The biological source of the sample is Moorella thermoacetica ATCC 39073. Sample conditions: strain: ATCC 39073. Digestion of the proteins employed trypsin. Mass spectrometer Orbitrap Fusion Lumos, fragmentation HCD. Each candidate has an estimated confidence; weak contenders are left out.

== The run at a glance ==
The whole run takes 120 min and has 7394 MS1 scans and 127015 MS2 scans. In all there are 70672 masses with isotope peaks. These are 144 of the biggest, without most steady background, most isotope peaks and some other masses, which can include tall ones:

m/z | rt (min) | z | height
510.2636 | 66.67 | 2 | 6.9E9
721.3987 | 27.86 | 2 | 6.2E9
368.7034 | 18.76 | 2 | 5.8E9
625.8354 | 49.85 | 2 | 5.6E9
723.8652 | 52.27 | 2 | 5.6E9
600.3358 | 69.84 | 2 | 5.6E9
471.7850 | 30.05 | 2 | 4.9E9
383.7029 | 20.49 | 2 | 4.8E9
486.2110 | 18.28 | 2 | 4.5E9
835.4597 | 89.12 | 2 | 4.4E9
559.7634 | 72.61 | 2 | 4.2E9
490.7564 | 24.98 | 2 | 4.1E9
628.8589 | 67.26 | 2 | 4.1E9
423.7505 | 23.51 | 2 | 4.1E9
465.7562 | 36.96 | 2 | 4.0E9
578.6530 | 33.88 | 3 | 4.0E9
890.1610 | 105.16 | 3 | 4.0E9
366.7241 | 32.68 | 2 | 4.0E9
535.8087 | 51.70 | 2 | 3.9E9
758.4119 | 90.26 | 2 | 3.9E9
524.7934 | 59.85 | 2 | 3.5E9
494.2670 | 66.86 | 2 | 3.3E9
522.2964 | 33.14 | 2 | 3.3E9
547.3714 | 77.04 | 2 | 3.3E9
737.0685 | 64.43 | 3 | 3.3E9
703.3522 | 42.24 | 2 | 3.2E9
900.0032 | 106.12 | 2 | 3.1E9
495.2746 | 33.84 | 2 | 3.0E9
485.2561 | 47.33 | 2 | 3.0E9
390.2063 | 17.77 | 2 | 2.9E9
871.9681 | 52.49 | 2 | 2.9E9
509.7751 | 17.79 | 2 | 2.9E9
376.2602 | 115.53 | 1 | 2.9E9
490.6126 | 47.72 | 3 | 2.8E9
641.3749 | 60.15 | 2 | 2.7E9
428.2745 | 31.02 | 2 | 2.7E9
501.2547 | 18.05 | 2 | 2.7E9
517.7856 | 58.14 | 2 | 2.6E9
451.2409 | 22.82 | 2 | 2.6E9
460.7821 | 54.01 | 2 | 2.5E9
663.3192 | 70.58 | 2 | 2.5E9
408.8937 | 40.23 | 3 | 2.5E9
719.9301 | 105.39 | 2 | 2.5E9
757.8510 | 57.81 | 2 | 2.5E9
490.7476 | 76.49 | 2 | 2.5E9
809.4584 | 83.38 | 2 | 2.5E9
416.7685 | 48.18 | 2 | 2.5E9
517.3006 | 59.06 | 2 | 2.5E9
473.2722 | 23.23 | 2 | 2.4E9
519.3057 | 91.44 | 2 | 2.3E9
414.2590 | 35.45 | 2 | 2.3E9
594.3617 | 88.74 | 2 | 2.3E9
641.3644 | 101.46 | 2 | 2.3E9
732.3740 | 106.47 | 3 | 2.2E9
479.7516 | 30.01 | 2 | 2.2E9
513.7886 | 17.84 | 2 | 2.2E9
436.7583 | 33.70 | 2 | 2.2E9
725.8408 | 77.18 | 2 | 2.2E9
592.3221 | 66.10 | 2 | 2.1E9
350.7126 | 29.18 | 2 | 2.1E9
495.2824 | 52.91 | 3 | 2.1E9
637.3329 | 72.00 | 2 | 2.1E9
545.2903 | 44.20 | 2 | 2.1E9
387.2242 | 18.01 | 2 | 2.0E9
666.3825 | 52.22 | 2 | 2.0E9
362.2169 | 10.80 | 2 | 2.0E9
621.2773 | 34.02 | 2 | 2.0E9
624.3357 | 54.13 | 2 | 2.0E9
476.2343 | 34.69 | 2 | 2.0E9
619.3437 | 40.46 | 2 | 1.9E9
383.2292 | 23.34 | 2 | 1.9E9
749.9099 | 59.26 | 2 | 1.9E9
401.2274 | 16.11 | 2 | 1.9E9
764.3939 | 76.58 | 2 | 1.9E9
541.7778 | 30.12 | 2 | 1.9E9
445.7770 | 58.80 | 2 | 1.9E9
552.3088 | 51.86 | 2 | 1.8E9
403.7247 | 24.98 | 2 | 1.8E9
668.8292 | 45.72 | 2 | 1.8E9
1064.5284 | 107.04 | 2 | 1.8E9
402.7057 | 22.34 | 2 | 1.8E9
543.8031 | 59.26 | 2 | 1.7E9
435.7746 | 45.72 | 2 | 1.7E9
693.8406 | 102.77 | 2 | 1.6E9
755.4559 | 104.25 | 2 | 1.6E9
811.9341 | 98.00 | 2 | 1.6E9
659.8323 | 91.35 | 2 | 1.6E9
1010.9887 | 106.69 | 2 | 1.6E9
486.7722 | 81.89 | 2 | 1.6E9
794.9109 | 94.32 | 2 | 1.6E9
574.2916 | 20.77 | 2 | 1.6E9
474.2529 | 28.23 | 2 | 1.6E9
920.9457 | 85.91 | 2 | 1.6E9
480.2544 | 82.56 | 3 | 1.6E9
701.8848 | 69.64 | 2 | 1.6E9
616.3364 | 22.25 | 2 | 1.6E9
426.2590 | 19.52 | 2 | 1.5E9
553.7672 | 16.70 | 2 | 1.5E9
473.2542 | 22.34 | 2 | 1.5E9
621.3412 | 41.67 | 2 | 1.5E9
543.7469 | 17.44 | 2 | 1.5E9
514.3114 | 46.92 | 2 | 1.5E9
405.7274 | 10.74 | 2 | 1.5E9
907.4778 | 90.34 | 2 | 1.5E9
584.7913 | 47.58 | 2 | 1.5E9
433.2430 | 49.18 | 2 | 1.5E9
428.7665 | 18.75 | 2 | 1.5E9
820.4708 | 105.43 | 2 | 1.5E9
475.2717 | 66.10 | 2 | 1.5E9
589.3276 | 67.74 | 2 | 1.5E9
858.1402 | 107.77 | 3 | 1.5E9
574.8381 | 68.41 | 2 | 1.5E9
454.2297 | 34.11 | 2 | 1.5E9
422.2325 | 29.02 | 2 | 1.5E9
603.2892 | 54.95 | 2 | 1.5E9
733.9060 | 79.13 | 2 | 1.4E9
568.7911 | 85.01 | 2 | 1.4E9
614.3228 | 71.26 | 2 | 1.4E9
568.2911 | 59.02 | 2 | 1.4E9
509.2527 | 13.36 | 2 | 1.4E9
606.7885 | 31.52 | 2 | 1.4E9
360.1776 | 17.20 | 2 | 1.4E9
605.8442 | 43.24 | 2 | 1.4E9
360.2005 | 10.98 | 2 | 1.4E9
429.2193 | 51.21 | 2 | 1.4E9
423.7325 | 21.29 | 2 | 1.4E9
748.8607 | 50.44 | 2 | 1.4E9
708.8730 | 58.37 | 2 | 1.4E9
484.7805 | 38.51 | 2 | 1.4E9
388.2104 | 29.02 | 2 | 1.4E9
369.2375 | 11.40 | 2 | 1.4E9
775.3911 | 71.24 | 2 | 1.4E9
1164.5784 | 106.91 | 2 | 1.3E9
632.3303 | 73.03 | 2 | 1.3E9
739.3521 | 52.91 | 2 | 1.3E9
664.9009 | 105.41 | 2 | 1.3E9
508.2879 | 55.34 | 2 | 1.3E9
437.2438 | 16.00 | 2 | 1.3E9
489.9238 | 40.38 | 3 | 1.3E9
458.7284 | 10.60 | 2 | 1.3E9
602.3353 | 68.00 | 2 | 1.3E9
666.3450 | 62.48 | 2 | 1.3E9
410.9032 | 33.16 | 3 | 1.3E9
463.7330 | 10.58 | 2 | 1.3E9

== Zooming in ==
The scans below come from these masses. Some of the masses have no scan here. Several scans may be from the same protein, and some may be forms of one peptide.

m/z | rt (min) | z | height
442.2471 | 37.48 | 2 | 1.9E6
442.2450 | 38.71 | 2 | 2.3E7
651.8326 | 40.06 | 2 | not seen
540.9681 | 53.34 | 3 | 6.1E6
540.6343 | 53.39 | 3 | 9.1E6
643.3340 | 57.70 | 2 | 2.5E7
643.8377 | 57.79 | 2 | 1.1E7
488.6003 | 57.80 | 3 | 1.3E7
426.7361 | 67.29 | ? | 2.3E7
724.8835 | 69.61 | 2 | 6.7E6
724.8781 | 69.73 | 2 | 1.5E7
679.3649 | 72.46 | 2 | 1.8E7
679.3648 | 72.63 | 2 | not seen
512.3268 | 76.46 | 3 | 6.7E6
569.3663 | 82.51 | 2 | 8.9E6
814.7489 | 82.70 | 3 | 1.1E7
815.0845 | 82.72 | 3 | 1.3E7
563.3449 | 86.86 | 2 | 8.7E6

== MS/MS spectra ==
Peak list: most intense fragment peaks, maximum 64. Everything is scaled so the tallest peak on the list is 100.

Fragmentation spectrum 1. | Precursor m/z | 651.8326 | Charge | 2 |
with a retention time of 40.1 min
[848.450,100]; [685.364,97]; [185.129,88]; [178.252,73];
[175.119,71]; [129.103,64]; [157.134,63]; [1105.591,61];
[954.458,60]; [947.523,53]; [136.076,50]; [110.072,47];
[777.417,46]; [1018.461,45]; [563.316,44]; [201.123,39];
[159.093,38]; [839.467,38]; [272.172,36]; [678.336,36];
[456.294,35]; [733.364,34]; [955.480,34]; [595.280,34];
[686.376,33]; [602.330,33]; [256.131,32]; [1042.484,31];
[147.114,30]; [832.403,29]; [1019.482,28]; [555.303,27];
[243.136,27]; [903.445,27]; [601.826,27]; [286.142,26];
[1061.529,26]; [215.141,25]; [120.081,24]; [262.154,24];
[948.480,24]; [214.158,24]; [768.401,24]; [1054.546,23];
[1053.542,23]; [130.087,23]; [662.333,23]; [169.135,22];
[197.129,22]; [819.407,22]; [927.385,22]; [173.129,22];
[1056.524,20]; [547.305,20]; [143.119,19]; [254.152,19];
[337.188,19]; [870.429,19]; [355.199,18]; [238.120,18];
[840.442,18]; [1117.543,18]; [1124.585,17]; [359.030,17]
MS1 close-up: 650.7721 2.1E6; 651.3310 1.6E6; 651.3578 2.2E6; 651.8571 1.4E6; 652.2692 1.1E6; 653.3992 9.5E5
Assignments: a2 at 157.134, y1 at 175.119, b2 at 185.129, y2 at 272.172, int AVD at 286.142, y4 at 456.294, y7 at 685.364, y8-CH4SO at 768.401, y8 at 832.403, y9 at 903.445, y10 at 1018.461, y11 at 1117.543
Proposed peptides:
1. IAVDAM[Oxidation]GGDLAPR via the M+1 peak (prob. 99%)
Protein: Phosphate acyltransferase (plsX, Q2RJX9)

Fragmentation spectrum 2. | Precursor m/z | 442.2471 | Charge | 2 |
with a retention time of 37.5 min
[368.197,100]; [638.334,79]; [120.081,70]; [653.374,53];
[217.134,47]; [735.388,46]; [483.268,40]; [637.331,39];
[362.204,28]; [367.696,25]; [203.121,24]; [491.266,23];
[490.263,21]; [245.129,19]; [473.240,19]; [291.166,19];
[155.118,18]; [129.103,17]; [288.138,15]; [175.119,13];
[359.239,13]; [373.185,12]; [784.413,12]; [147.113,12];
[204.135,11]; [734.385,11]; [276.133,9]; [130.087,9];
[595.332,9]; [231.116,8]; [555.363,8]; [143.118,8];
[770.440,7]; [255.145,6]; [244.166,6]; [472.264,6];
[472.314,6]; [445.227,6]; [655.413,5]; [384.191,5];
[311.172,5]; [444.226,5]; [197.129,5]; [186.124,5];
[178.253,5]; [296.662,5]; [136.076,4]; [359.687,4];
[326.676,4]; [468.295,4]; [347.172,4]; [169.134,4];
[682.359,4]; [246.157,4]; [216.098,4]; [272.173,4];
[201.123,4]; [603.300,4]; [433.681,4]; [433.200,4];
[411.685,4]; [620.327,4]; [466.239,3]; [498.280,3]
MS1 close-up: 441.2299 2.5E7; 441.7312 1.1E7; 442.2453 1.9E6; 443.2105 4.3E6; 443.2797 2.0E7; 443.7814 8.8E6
Assignments: y1 at 175.119, a2 at 203.121, b2 at 231.116, y2-NH3 at 255.145, y2 at 272.173, b3 at 288.138, y4-NH3 at 466.239, y4 at 483.268, b5 at 498.280, y6 at 653.374, y7 at 784.413
Proposed peptides:
1. VMGIPNPR (prob. 99%)
Protein: Phosphate acyltransferase (plsX, Q2RJX9)
Further peaks fit a co-eluting peptide: FPFQASGK (2+, m/z 441.23): y1 at 147.113, y2 at 204.135, b2 at 245.129, y3 at 291.166, y4 at 362.204, y5 at 490.263, y6 at 637.331, y7 at 734.385

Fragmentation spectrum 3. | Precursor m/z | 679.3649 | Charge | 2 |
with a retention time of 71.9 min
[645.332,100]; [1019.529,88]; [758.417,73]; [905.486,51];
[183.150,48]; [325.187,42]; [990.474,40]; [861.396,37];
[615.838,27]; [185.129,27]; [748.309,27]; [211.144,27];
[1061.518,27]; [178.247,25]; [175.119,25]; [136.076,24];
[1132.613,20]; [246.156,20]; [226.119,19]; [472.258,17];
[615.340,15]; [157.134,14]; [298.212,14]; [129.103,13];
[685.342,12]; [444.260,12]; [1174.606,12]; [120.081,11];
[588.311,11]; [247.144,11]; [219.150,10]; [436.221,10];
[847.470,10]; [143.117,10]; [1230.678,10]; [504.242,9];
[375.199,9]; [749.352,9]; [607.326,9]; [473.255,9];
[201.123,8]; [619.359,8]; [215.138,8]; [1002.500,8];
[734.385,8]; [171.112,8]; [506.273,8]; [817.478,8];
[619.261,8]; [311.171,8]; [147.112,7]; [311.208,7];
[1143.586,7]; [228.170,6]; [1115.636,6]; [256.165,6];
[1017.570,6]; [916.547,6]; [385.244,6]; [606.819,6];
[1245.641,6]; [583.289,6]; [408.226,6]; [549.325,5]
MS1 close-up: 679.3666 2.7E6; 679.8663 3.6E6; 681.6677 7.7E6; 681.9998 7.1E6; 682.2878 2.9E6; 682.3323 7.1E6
Assignments: imm. F at 120.081, int IG-CO at 143.117, int IG at 171.112, y1 at 175.119, int PL-CO at 183.150, int PL at 211.144, b3 at 226.119, y2 at 246.156, int PLN at 325.187, y3 at 375.199, b5-NH3 at 436.221, int PLNF at 472.258, b6-NH3 at 583.289, y5 at 588.311, y11-NH3^2 at 606.819, y11-NH3^2+i at 607.326, y11^2 at 615.340, y6 at 645.332, y7 at 758.417, y8 at 905.486, y9-NH3 at 1002.500, y9 at 1019.529, y10 at 1132.613
Proposed peptides:
1. GAPLNFIGNVEAR (prob. 99%)
Protein: Phosphate acyltransferase (plsX, Q2RJX9)

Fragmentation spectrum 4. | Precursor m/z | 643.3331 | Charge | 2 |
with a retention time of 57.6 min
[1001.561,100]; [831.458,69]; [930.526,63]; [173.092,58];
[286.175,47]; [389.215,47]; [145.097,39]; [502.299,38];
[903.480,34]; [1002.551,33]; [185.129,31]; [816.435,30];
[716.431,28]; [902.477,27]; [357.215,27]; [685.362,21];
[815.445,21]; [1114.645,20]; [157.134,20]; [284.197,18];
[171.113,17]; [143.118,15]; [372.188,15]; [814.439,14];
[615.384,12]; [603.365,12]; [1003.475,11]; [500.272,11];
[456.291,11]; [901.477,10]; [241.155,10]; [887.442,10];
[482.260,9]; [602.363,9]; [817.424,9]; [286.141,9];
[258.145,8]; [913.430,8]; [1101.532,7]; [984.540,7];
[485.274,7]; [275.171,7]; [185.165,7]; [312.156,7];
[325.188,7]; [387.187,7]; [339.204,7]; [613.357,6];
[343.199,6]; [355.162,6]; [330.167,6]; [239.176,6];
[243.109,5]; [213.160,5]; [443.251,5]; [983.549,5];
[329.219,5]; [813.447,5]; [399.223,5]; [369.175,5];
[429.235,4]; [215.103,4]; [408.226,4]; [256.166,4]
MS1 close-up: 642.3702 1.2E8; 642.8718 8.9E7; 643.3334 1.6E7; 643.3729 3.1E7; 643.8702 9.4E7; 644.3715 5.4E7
Assignments: a2 at 157.134, b2 at 185.129, b3 at 284.197, b4 at 399.223, y4 at 456.291, y7 at 685.362, y9 at 887.442, y11 at 1101.532
Proposed peptides:
1. IAVDAMGGDLAPR (prob. 90%)
Protein: Phosphate acyltransferase (plsX, Q2RJX9)

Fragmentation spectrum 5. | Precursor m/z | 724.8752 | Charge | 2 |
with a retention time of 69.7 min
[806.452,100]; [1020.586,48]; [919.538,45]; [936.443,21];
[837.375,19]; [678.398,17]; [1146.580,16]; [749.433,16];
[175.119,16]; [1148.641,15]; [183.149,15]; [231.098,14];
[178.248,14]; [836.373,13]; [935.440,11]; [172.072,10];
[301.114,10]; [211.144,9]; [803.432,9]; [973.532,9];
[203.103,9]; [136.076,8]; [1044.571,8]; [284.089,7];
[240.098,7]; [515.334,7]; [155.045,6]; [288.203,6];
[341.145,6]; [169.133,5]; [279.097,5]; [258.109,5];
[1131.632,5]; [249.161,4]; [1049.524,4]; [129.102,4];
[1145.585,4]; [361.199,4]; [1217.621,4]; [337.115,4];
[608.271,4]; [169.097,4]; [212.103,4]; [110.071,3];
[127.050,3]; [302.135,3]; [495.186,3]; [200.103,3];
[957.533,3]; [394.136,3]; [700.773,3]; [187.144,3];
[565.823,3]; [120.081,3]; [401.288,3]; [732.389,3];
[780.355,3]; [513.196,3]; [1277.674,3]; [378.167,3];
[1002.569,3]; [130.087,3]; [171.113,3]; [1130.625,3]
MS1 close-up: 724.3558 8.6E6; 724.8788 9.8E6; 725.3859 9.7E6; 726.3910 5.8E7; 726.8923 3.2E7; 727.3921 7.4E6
Assignments: imm. Y at 136.076, b2-NH3 at 155.045, int LG at 171.113, b2 at 172.072, y1 at 175.119, int EQ-H2O at 240.098, int EQ at 258.109, b3-NH3 at 284.089, y2 at 288.203, b3 at 301.114, y3 at 401.288, b5-NH3 at 513.196, y4 at 515.334, y10-H2O^2 at 565.823, y5 at 678.398, y6 at 749.433, y7 at 806.452, y8 at 919.538, y9-H2O at 1002.569, y9 at 1020.586, y10-H2O at 1130.625, y10 at 1148.641
Proposed peptides:
1. GNEQTLGAYNLLR (prob. 90%)
Protein: Phosphate acyltransferase (plsX, Q2RJX9)
Further peaks fit a co-eluting peptide: TEAPIVGTGMEWR (2+, m/z 723.86): b2 at 231.098, b3 at 302.135, y2 at 361.199, y7 at 836.373, y8 at 935.440, y10 at 1145.585

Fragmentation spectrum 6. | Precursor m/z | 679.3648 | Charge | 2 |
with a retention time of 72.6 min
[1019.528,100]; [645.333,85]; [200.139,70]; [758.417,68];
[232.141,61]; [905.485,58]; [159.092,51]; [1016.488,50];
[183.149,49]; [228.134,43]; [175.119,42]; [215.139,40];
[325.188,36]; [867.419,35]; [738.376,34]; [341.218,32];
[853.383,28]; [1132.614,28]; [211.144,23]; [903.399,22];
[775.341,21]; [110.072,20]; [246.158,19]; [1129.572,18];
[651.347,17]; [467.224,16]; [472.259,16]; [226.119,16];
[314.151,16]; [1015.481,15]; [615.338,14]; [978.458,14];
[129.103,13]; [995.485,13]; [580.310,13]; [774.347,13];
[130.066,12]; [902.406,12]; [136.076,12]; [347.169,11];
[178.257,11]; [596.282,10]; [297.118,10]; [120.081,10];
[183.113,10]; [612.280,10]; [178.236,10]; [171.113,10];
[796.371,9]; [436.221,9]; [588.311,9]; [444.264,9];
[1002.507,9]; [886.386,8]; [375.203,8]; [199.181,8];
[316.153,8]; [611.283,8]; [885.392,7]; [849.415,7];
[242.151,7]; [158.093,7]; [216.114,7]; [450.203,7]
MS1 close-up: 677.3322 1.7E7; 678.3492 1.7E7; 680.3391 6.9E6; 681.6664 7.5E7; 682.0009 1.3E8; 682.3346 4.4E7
The same precursor as scan 3. Shared peaks include scan 3's y3, y5, y6, y7, y8, y9, y10 and y11^2.
Assignments: imm. F at 120.081, y1-NH3 at 158.093, y1 at 175.119, b3 at 226.119, y2 at 246.158, int PLN at 325.188, y3 at 375.203, b5-NH3 at 436.221, int PLNF at 472.259, y5 at 588.311, y11^2 at 615.338, y6 at 645.333, y7 at 758.417, y8 at 905.485, y9-NH3 at 1002.507, y9 at 1019.528, y10 at 1132.614
Proposed peptides:
1. GAPLNFIGNVEAR (prob. 99%)
Protein: Phosphate acyltransferase (plsX, Q2RJX9)
Further peaks fit a co-eluting peptide: NLIIQYYTDGR (2+, m/z 678.35): b2 at 228.134, y2 at 232.141, b3 at 341.218, y3 at 347.169, y5 at 611.283, y6 at 774.347, y7 at 902.406, y8 at 1015.481

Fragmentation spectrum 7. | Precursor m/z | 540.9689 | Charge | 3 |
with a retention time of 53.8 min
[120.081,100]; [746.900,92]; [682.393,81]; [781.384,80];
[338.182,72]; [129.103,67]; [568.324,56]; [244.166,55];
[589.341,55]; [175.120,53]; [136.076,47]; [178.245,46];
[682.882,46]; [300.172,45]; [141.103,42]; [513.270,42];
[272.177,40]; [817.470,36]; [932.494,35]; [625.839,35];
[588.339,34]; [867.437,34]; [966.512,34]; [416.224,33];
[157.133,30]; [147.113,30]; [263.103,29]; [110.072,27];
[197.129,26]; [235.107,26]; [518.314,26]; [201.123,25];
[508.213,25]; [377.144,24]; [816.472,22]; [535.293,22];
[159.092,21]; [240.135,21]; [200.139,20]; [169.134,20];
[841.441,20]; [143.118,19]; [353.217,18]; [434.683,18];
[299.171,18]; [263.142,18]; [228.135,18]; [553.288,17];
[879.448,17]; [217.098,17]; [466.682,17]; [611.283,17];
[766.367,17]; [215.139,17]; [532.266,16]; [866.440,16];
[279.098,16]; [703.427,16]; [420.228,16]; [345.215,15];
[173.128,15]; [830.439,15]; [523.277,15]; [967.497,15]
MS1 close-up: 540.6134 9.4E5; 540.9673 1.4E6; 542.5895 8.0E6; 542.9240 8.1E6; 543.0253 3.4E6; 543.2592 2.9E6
Assignments: imm. F at 120.081, imm. Y at 136.076, y1 at 175.120, b2-H2O at 240.135, b5^2 at 300.172, b3-H2O at 353.217, prec-NH3^3 at 535.293, y9^2 at 568.324, y10^2 at 625.839, y12^2 at 746.900
Proposed peptides:
1. KELDLYANVRPFR (prob. 75%)

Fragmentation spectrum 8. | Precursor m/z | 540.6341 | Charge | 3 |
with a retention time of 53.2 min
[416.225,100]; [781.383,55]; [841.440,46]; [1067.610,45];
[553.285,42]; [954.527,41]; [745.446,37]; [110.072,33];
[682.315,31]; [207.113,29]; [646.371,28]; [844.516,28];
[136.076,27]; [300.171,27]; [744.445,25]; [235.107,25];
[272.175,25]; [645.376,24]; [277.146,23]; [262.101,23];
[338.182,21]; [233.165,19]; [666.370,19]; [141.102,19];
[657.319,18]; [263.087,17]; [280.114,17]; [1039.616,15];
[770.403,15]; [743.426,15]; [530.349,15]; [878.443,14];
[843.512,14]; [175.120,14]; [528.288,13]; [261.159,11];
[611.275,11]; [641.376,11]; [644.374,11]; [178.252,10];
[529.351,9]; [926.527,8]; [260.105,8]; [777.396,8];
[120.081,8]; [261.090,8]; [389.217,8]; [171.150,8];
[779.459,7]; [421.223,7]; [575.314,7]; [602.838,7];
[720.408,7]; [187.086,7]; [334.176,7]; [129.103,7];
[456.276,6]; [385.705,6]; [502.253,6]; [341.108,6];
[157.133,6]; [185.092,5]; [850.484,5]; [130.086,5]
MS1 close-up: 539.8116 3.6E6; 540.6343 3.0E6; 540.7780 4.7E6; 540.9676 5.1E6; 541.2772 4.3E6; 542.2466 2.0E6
Assignments: imm. H at 110.072, y1 at 175.120, y5^2 at 277.146, b6^2 at 385.705, y4 at 416.225, b7^2 at 421.223, y5 at 553.285, b10^2 at 602.838, b5 at 657.319, y6 at 666.370, b6 at 770.403, y7 at 779.459, b7 at 841.440, y8 at 850.484, a8 at 926.527, b8 at 954.527, a9 at 1039.616, b9 at 1067.610
Proposed peptides:
1. RLEEELALLHPSGR (prob. 99%)
Protein: Phosphate acyltransferase (plsX, Q2RJX9)

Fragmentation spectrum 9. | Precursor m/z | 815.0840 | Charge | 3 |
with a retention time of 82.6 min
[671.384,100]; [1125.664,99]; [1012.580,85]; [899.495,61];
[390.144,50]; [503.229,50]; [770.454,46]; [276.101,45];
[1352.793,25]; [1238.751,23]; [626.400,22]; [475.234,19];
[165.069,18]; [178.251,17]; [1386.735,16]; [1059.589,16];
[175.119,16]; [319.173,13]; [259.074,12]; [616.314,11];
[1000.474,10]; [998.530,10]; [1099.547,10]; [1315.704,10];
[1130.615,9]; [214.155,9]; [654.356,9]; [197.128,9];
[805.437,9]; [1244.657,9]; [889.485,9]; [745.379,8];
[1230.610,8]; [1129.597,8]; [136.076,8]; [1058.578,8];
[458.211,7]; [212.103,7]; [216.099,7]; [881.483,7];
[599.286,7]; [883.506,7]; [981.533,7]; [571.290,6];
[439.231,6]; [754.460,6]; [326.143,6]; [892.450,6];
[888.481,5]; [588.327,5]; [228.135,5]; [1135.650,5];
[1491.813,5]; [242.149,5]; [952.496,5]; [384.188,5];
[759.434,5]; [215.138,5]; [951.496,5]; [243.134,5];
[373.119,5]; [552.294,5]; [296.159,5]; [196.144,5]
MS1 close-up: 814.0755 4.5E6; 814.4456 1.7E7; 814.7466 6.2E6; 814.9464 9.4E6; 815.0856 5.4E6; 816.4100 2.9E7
Assignments: imm. Y at 136.076, y1 at 175.119, a2 at 215.138, b2 at 243.134, y6 at 626.400, y7 at 754.460, y8 at 883.506, y9 at 998.530, b8 at 1000.474, b9 at 1099.547, y11 at 1230.610
Proposed peptides:
1. IEIYHTDQVITMDEQPALGLR via the M+1 peak (prob. 90%)
Protein: Phosphate acyltransferase (plsX, Q2RJX9)

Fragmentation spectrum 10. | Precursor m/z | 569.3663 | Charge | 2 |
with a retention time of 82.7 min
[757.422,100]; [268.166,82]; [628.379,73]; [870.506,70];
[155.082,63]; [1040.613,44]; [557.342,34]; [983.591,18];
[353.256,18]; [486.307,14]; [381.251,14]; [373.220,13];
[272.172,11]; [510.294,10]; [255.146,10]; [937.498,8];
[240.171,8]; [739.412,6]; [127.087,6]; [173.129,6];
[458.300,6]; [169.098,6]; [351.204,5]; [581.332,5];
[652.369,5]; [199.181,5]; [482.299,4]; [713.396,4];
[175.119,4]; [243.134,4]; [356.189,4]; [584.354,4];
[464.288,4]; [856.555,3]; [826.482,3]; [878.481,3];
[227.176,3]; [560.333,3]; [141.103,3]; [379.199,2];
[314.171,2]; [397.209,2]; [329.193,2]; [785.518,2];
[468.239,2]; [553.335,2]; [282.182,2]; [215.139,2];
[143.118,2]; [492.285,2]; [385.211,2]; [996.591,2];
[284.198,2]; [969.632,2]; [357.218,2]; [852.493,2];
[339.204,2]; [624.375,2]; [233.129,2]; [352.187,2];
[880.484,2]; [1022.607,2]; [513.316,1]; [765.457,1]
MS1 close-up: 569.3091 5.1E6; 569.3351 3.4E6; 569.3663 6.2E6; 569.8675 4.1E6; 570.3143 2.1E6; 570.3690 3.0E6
Assignments: y2-NH3 at 255.146, y2 at 272.172, b5-NH3^2 at 282.182, y4 at 486.307, y5 at 557.342
Proposed peptides:
1. PKRVVATLRP via the M+1 peak (prob. 25%)
2. PAIATLIPTLK (prob. 15%)

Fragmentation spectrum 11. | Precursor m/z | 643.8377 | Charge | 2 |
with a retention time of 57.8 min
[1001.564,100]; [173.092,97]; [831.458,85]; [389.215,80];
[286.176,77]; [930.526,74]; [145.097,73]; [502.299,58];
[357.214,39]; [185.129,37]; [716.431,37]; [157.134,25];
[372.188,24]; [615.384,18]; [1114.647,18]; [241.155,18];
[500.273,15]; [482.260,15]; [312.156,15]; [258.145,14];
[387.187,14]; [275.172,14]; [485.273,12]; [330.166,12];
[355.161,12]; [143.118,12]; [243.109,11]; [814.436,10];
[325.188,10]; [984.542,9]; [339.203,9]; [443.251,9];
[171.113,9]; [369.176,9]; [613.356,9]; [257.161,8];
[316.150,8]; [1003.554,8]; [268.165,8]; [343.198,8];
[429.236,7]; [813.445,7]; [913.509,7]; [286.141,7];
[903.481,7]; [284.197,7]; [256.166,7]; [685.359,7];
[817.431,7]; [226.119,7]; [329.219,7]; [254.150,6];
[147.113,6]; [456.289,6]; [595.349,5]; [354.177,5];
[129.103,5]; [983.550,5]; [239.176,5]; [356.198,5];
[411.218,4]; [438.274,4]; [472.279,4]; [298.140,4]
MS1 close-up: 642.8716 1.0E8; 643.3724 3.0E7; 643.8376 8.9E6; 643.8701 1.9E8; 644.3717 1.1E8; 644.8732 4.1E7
Assignments: a2 at 157.134, b2 at 185.129, b3 at 284.197, y4 at 456.289, y7 at 685.359
Proposed peptides:
1. IAVDAMGGDLAPR via the M+1 peak (prob. 30%)
Protein: Phosphate acyltransferase (plsX, Q2RJX9), if the peptide is right

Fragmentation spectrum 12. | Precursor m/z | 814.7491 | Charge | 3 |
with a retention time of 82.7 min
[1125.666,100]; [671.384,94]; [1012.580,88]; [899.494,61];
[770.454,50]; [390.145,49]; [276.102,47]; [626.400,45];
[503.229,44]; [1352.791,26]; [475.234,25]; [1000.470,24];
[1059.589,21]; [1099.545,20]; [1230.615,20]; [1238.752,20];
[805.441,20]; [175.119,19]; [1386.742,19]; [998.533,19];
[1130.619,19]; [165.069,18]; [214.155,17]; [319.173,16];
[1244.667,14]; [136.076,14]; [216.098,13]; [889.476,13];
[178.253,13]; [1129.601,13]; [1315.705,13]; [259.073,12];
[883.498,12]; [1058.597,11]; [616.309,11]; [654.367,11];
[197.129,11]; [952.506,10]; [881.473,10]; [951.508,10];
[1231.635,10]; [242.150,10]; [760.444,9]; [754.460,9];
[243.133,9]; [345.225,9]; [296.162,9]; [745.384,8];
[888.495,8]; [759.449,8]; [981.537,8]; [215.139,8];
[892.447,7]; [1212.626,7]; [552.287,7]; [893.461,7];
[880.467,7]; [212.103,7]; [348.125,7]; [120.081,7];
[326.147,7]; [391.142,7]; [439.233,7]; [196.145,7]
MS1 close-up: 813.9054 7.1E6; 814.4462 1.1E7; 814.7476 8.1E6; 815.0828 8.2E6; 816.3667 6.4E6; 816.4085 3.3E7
Assignments: imm. Y at 136.076, y1 at 175.119, a2 at 215.139, b2 at 243.133, y3 at 345.225, y6 at 626.400, y7 at 754.460, y8 at 883.498, y9 at 998.533, b8 at 1000.470, b9 at 1099.545, b10 at 1212.626, y11 at 1230.615
Proposed peptides:
1. IEIYHTDQVITMDEQPALGLR (prob. 99%)
Protein: Phosphate acyltransferase (plsX, Q2RJX9)
Further peaks fit a co-eluting peptide: M[Oxidation]QNILLEVPVGVSGR (2+, m/z 814.45): b2 at 276.102, y3 at 319.173, b3 at 390.145, b4 at 503.229, b5 at 616.309, y7 at 671.384, y8 at 770.454, y9 at 899.494, y10 at 1012.580, y11 at 1125.666, y12 at 1238.752, y13 at 1352.791

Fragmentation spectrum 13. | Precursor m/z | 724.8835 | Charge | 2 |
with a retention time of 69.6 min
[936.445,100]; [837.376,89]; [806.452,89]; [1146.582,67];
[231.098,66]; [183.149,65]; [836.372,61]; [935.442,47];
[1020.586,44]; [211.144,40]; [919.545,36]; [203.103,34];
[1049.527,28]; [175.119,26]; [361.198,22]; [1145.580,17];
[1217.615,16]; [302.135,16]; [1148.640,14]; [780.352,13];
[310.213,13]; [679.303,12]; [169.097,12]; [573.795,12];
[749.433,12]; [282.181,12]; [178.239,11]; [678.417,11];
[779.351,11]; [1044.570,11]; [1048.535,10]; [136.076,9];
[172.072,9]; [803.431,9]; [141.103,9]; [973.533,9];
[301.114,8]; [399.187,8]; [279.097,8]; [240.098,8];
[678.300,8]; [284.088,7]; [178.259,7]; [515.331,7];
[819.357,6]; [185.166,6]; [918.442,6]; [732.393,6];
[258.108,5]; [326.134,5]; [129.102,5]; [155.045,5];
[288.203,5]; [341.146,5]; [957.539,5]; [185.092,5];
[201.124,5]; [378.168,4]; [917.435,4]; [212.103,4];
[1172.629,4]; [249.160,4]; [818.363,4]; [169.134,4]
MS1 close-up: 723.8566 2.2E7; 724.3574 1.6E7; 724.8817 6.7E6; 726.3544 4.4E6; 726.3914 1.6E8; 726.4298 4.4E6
The same precursor as scan 5 and at about the same time. The peaks in common include that scan's y1, y2, y4, y6, y7, y8, y9 and y10.
Assignments: imm. Y at 136.076, b2-NH3 at 155.045, b2 at 172.072, y1 at 175.119, b3-NH3 at 284.088, y2 at 288.203, b3 at 301.114, y4 at 515.331, y6 at 749.433, y7 at 806.452, y8 at 919.545, y9 at 1020.586, y10 at 1148.640
Proposed peptides:
1. GNEQTLGAYNLLR (prob. 90%)
Protein: Phosphate acyltransferase (plsX, Q2RJX9)
Further peaks fit a co-eluting peptide: TEAPIVGTGMEWR (2+, m/z 723.86): b2 at 231.098, b3 at 302.135, y2 at 361.198, b4 at 399.187, y5 at 678.300, y6 at 779.351, y7 at 836.372, y8 at 935.442, y10 at 1145.580

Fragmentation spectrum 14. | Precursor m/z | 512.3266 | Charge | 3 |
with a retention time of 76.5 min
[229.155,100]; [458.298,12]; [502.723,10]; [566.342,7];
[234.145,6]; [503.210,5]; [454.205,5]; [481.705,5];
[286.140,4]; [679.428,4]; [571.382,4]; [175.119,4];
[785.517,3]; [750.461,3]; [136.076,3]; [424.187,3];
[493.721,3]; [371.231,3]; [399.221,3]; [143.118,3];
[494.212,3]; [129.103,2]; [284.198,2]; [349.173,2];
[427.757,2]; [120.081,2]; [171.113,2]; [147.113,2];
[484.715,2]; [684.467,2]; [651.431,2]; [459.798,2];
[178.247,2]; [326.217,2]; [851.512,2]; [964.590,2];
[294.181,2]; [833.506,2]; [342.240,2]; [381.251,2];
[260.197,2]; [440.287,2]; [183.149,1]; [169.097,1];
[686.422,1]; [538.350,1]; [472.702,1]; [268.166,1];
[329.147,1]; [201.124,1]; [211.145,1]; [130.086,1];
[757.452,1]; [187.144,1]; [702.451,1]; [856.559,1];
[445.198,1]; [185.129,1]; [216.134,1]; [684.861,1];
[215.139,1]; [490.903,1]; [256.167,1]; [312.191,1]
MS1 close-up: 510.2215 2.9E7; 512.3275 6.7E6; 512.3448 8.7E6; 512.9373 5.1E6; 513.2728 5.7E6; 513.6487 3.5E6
Assignments: y1-H2O at 129.103, y1-NH3 at 130.086, y1 at 147.113, y2 at 260.197, y4-H2O at 440.287, y4 at 458.298, a5 at 538.350, b5 at 566.342, y5 at 571.382, a6 at 651.431, b6 at 679.428, y6 at 684.467, b13-NH3^2 at 686.422, b7 at 750.461, y7 at 785.517, b8-H2O at 833.506, b8 at 851.512, y8 at 856.559, b9 at 964.590
Proposed peptides:
1. IQRPAIATLIPTLK (prob. 99%)
Protein: Phosphate acyltransferase (plsX, Q2RJX9)

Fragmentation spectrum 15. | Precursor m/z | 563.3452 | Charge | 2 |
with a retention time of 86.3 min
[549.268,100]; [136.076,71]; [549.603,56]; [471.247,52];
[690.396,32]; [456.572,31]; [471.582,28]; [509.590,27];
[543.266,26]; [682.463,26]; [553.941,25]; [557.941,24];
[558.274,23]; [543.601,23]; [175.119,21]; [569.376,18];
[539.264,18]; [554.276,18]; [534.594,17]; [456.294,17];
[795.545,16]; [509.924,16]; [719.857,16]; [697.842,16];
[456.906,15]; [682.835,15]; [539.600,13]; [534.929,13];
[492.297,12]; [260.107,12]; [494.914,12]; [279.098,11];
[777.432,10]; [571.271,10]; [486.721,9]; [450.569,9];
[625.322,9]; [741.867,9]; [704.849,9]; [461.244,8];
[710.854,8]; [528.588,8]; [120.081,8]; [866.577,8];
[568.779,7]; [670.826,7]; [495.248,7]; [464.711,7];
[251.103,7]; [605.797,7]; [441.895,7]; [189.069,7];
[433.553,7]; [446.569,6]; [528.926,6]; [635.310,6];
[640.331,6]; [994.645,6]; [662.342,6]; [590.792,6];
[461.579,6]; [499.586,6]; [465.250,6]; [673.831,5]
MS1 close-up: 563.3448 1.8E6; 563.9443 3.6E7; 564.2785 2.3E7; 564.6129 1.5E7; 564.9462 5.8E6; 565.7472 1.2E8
Assignments: y1 at 175.119, b2 at 189.069, b3 at 260.107, y4 at 456.294, y5 at 569.376, y6 at 682.463, y7 at 795.545, y8 at 866.577, y10 at 994.645
Proposed peptides:
1. MGAALLLPALR (prob. 90%)
Protein: Phosphate acyltransferase (plsX, Q2RJX9)

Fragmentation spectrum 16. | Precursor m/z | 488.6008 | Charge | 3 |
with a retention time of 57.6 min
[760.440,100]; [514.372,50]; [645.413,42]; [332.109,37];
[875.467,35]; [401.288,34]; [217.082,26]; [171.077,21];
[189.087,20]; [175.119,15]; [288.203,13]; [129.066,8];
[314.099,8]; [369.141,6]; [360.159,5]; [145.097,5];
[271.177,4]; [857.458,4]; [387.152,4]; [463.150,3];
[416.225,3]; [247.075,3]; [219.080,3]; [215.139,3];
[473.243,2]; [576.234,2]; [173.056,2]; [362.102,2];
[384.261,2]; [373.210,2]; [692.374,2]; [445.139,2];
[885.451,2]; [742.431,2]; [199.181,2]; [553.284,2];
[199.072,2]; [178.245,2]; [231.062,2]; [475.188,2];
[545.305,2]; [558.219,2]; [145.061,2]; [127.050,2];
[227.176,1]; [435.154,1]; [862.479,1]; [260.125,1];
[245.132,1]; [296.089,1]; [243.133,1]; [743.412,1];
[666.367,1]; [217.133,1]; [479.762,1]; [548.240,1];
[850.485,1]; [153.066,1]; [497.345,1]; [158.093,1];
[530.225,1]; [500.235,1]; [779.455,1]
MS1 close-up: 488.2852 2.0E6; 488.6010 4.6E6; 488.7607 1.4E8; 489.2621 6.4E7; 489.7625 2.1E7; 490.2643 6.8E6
Compared with scan 8, this peptide measures about 156.10 Da lighter. Recurring here: that scan's y1, y4, y5, y6, y7 and y8.
Assignments: y1-NH3 at 158.093, y1 at 175.119, a2 at 215.139, b2 at 243.133, y4 at 416.225, y5 at 553.284, y6 at 666.367, y7 at 779.455, y8 at 850.485
Proposed peptides:
1. LEEELALLHPSGR (prob. 90%)
Protein: Phosphate acyltransferase (plsX, Q2RJX9)
Further peaks fit a co-eluting peptide: TDDMLIIR (2+, m/z 488.76): b2 at 217.082, y2 at 288.203, b3 at 332.109, y3 at 401.288, b4 at 463.150, y4 at 514.372, b5 at 576.234, y5 at 645.413, y6 at 760.440, y7 at 875.467

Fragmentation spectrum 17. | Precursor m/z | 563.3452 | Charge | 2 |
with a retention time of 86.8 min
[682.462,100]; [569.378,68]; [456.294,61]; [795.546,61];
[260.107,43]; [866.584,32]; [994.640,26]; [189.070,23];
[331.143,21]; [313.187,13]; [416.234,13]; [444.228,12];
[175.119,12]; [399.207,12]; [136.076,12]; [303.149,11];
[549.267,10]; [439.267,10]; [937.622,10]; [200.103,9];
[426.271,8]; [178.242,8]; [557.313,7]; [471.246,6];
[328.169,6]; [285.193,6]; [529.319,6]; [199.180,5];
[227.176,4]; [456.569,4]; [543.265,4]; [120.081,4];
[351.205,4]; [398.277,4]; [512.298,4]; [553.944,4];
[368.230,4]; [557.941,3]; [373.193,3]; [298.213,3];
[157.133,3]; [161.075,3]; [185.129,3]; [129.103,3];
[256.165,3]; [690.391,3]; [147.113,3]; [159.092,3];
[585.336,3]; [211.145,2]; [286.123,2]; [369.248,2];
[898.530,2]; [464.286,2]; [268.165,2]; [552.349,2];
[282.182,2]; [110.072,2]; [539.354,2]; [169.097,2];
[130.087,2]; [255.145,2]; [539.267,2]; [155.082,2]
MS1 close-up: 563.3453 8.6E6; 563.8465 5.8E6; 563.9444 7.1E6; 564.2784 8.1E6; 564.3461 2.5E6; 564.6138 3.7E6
Same precursor as scan 15. The peaks in common include that scan's b3, y1, y4, y5, y6, y7, y8 and y10.
Assignments: int AL-CO at 157.133, a2 at 161.075, int PA at 169.097, y1 at 175.119, int AL at 185.129, b2 at 189.070, int LL-CO at 199.180, int GAA at 200.103, int LP at 211.145, int LL at 227.176, int AAL at 256.165, b3 at 260.107, int LPA at 282.182, y5^2 at 285.193, int ALL at 298.213, a4 at 303.149, int GAAL at 313.187, b4 at 331.143, int AALL at 369.248, y7^2 at 398.277, a5 at 416.234, y4-NH3 at 439.267, b5 at 444.228, y4 at 456.294, a6 at 529.319, y5-NH3 at 552.349, b6 at 557.313, y5 at 569.378, y6 at 682.462, y7 at 795.546, y8 at 866.584, y9 at 937.622, y10 at 994.640
Proposed peptides:
1. MGAALLLPALR (prob. 99%)
Protein: Phosphate acyltransferase (plsX, Q2RJX9)

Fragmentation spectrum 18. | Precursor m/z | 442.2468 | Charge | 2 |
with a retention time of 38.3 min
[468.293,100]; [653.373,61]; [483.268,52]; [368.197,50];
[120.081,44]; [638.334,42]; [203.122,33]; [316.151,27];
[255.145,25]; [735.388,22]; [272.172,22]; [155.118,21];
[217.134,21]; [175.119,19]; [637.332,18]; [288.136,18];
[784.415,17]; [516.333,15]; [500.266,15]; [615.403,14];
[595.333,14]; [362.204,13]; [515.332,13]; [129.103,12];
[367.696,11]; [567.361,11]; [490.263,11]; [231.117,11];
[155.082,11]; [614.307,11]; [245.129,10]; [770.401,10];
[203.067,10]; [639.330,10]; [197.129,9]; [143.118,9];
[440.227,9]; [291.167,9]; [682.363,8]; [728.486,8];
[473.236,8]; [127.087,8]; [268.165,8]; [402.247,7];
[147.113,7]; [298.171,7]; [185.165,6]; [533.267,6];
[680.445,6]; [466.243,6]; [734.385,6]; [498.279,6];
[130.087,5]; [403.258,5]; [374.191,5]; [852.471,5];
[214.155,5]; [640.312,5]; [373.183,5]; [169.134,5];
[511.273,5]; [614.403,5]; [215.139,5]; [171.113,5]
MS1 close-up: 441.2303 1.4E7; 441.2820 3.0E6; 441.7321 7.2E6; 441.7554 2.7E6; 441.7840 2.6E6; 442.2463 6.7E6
The same precursor as scan 2. Recurring here: that scan's b2, b3, b5, y1, y2, y4, y6 and y7.
Assignments: y1 at 175.119, a2 at 203.122, b2 at 231.117, y2-NH3 at 255.145, int GIP at 268.165, y2 at 272.172, b3 at 288.136, y4-NH3 at 466.243, y4 at 483.268, b5 at 498.279, y6 at 653.373, y7 at 784.415
Proposed peptides:
1. VMGIPNPR (prob. 99%)
Protein: Phosphate acyltransferase (plsX, Q2RJX9)
Further peaks fit a co-eluting peptide: FPFQASGK (2+, m/z 441.23): y1 at 147.113, b2 at 245.129, y3 at 291.167, y4 at 362.204, y5 at 490.263, y6 at 637.332, y7 at 734.385

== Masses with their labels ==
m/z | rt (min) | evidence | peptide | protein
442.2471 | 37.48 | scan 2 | VMGIPNPR | plsX
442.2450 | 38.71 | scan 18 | VMGIPNPR | plsX
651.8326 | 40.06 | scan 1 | IAVDAM[Oxidation]GGDLAPR via the M+1 peak | plsX
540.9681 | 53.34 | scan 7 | KELDLYANVRPFR (uncertain) | -
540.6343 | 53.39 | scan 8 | RLEEELALLHPSGR | plsX
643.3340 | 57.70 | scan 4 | IAVDAMGGDLAPR | plsX
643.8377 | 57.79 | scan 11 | IAVDAMGGDLAPR via the M+1 peak (only a guess) | plsX, if the peptide is right
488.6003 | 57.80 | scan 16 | LEEELALLHPSGR | plsX
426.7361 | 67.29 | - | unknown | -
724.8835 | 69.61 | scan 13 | GNEQTLGAYNLLR | plsX
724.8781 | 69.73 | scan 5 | GNEQTLGAYNLLR | plsX
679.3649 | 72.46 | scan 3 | GAPLNFIGNVEAR | plsX
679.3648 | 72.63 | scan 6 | GAPLNFIGNVEAR | plsX
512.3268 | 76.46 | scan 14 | IQRPAIATLIPTLK | plsX
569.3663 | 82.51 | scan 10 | PKRVVATLRP via the M+1 peak (only a guess) | -
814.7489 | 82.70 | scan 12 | IEIYHTDQVITMDEQPALGLR | plsX
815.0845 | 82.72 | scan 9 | IEIYHTDQVITMDEQPALGLR via the M+1 peak | plsX
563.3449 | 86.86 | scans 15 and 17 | MGAALLLPALR | plsX

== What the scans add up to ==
- Scans 1, 2, 3, 4, 5, 6, 8, 9, 12, 13, 14, 15, 16, 17 and 18: 9 peptides of Phosphate acyltransferase (plsX, Q2RJX9). These scans cover residues 3-15, 40-74, 119-132, 165-172, 185-210 and 257-267 of its 339 residues. Scan 11 may belong here too.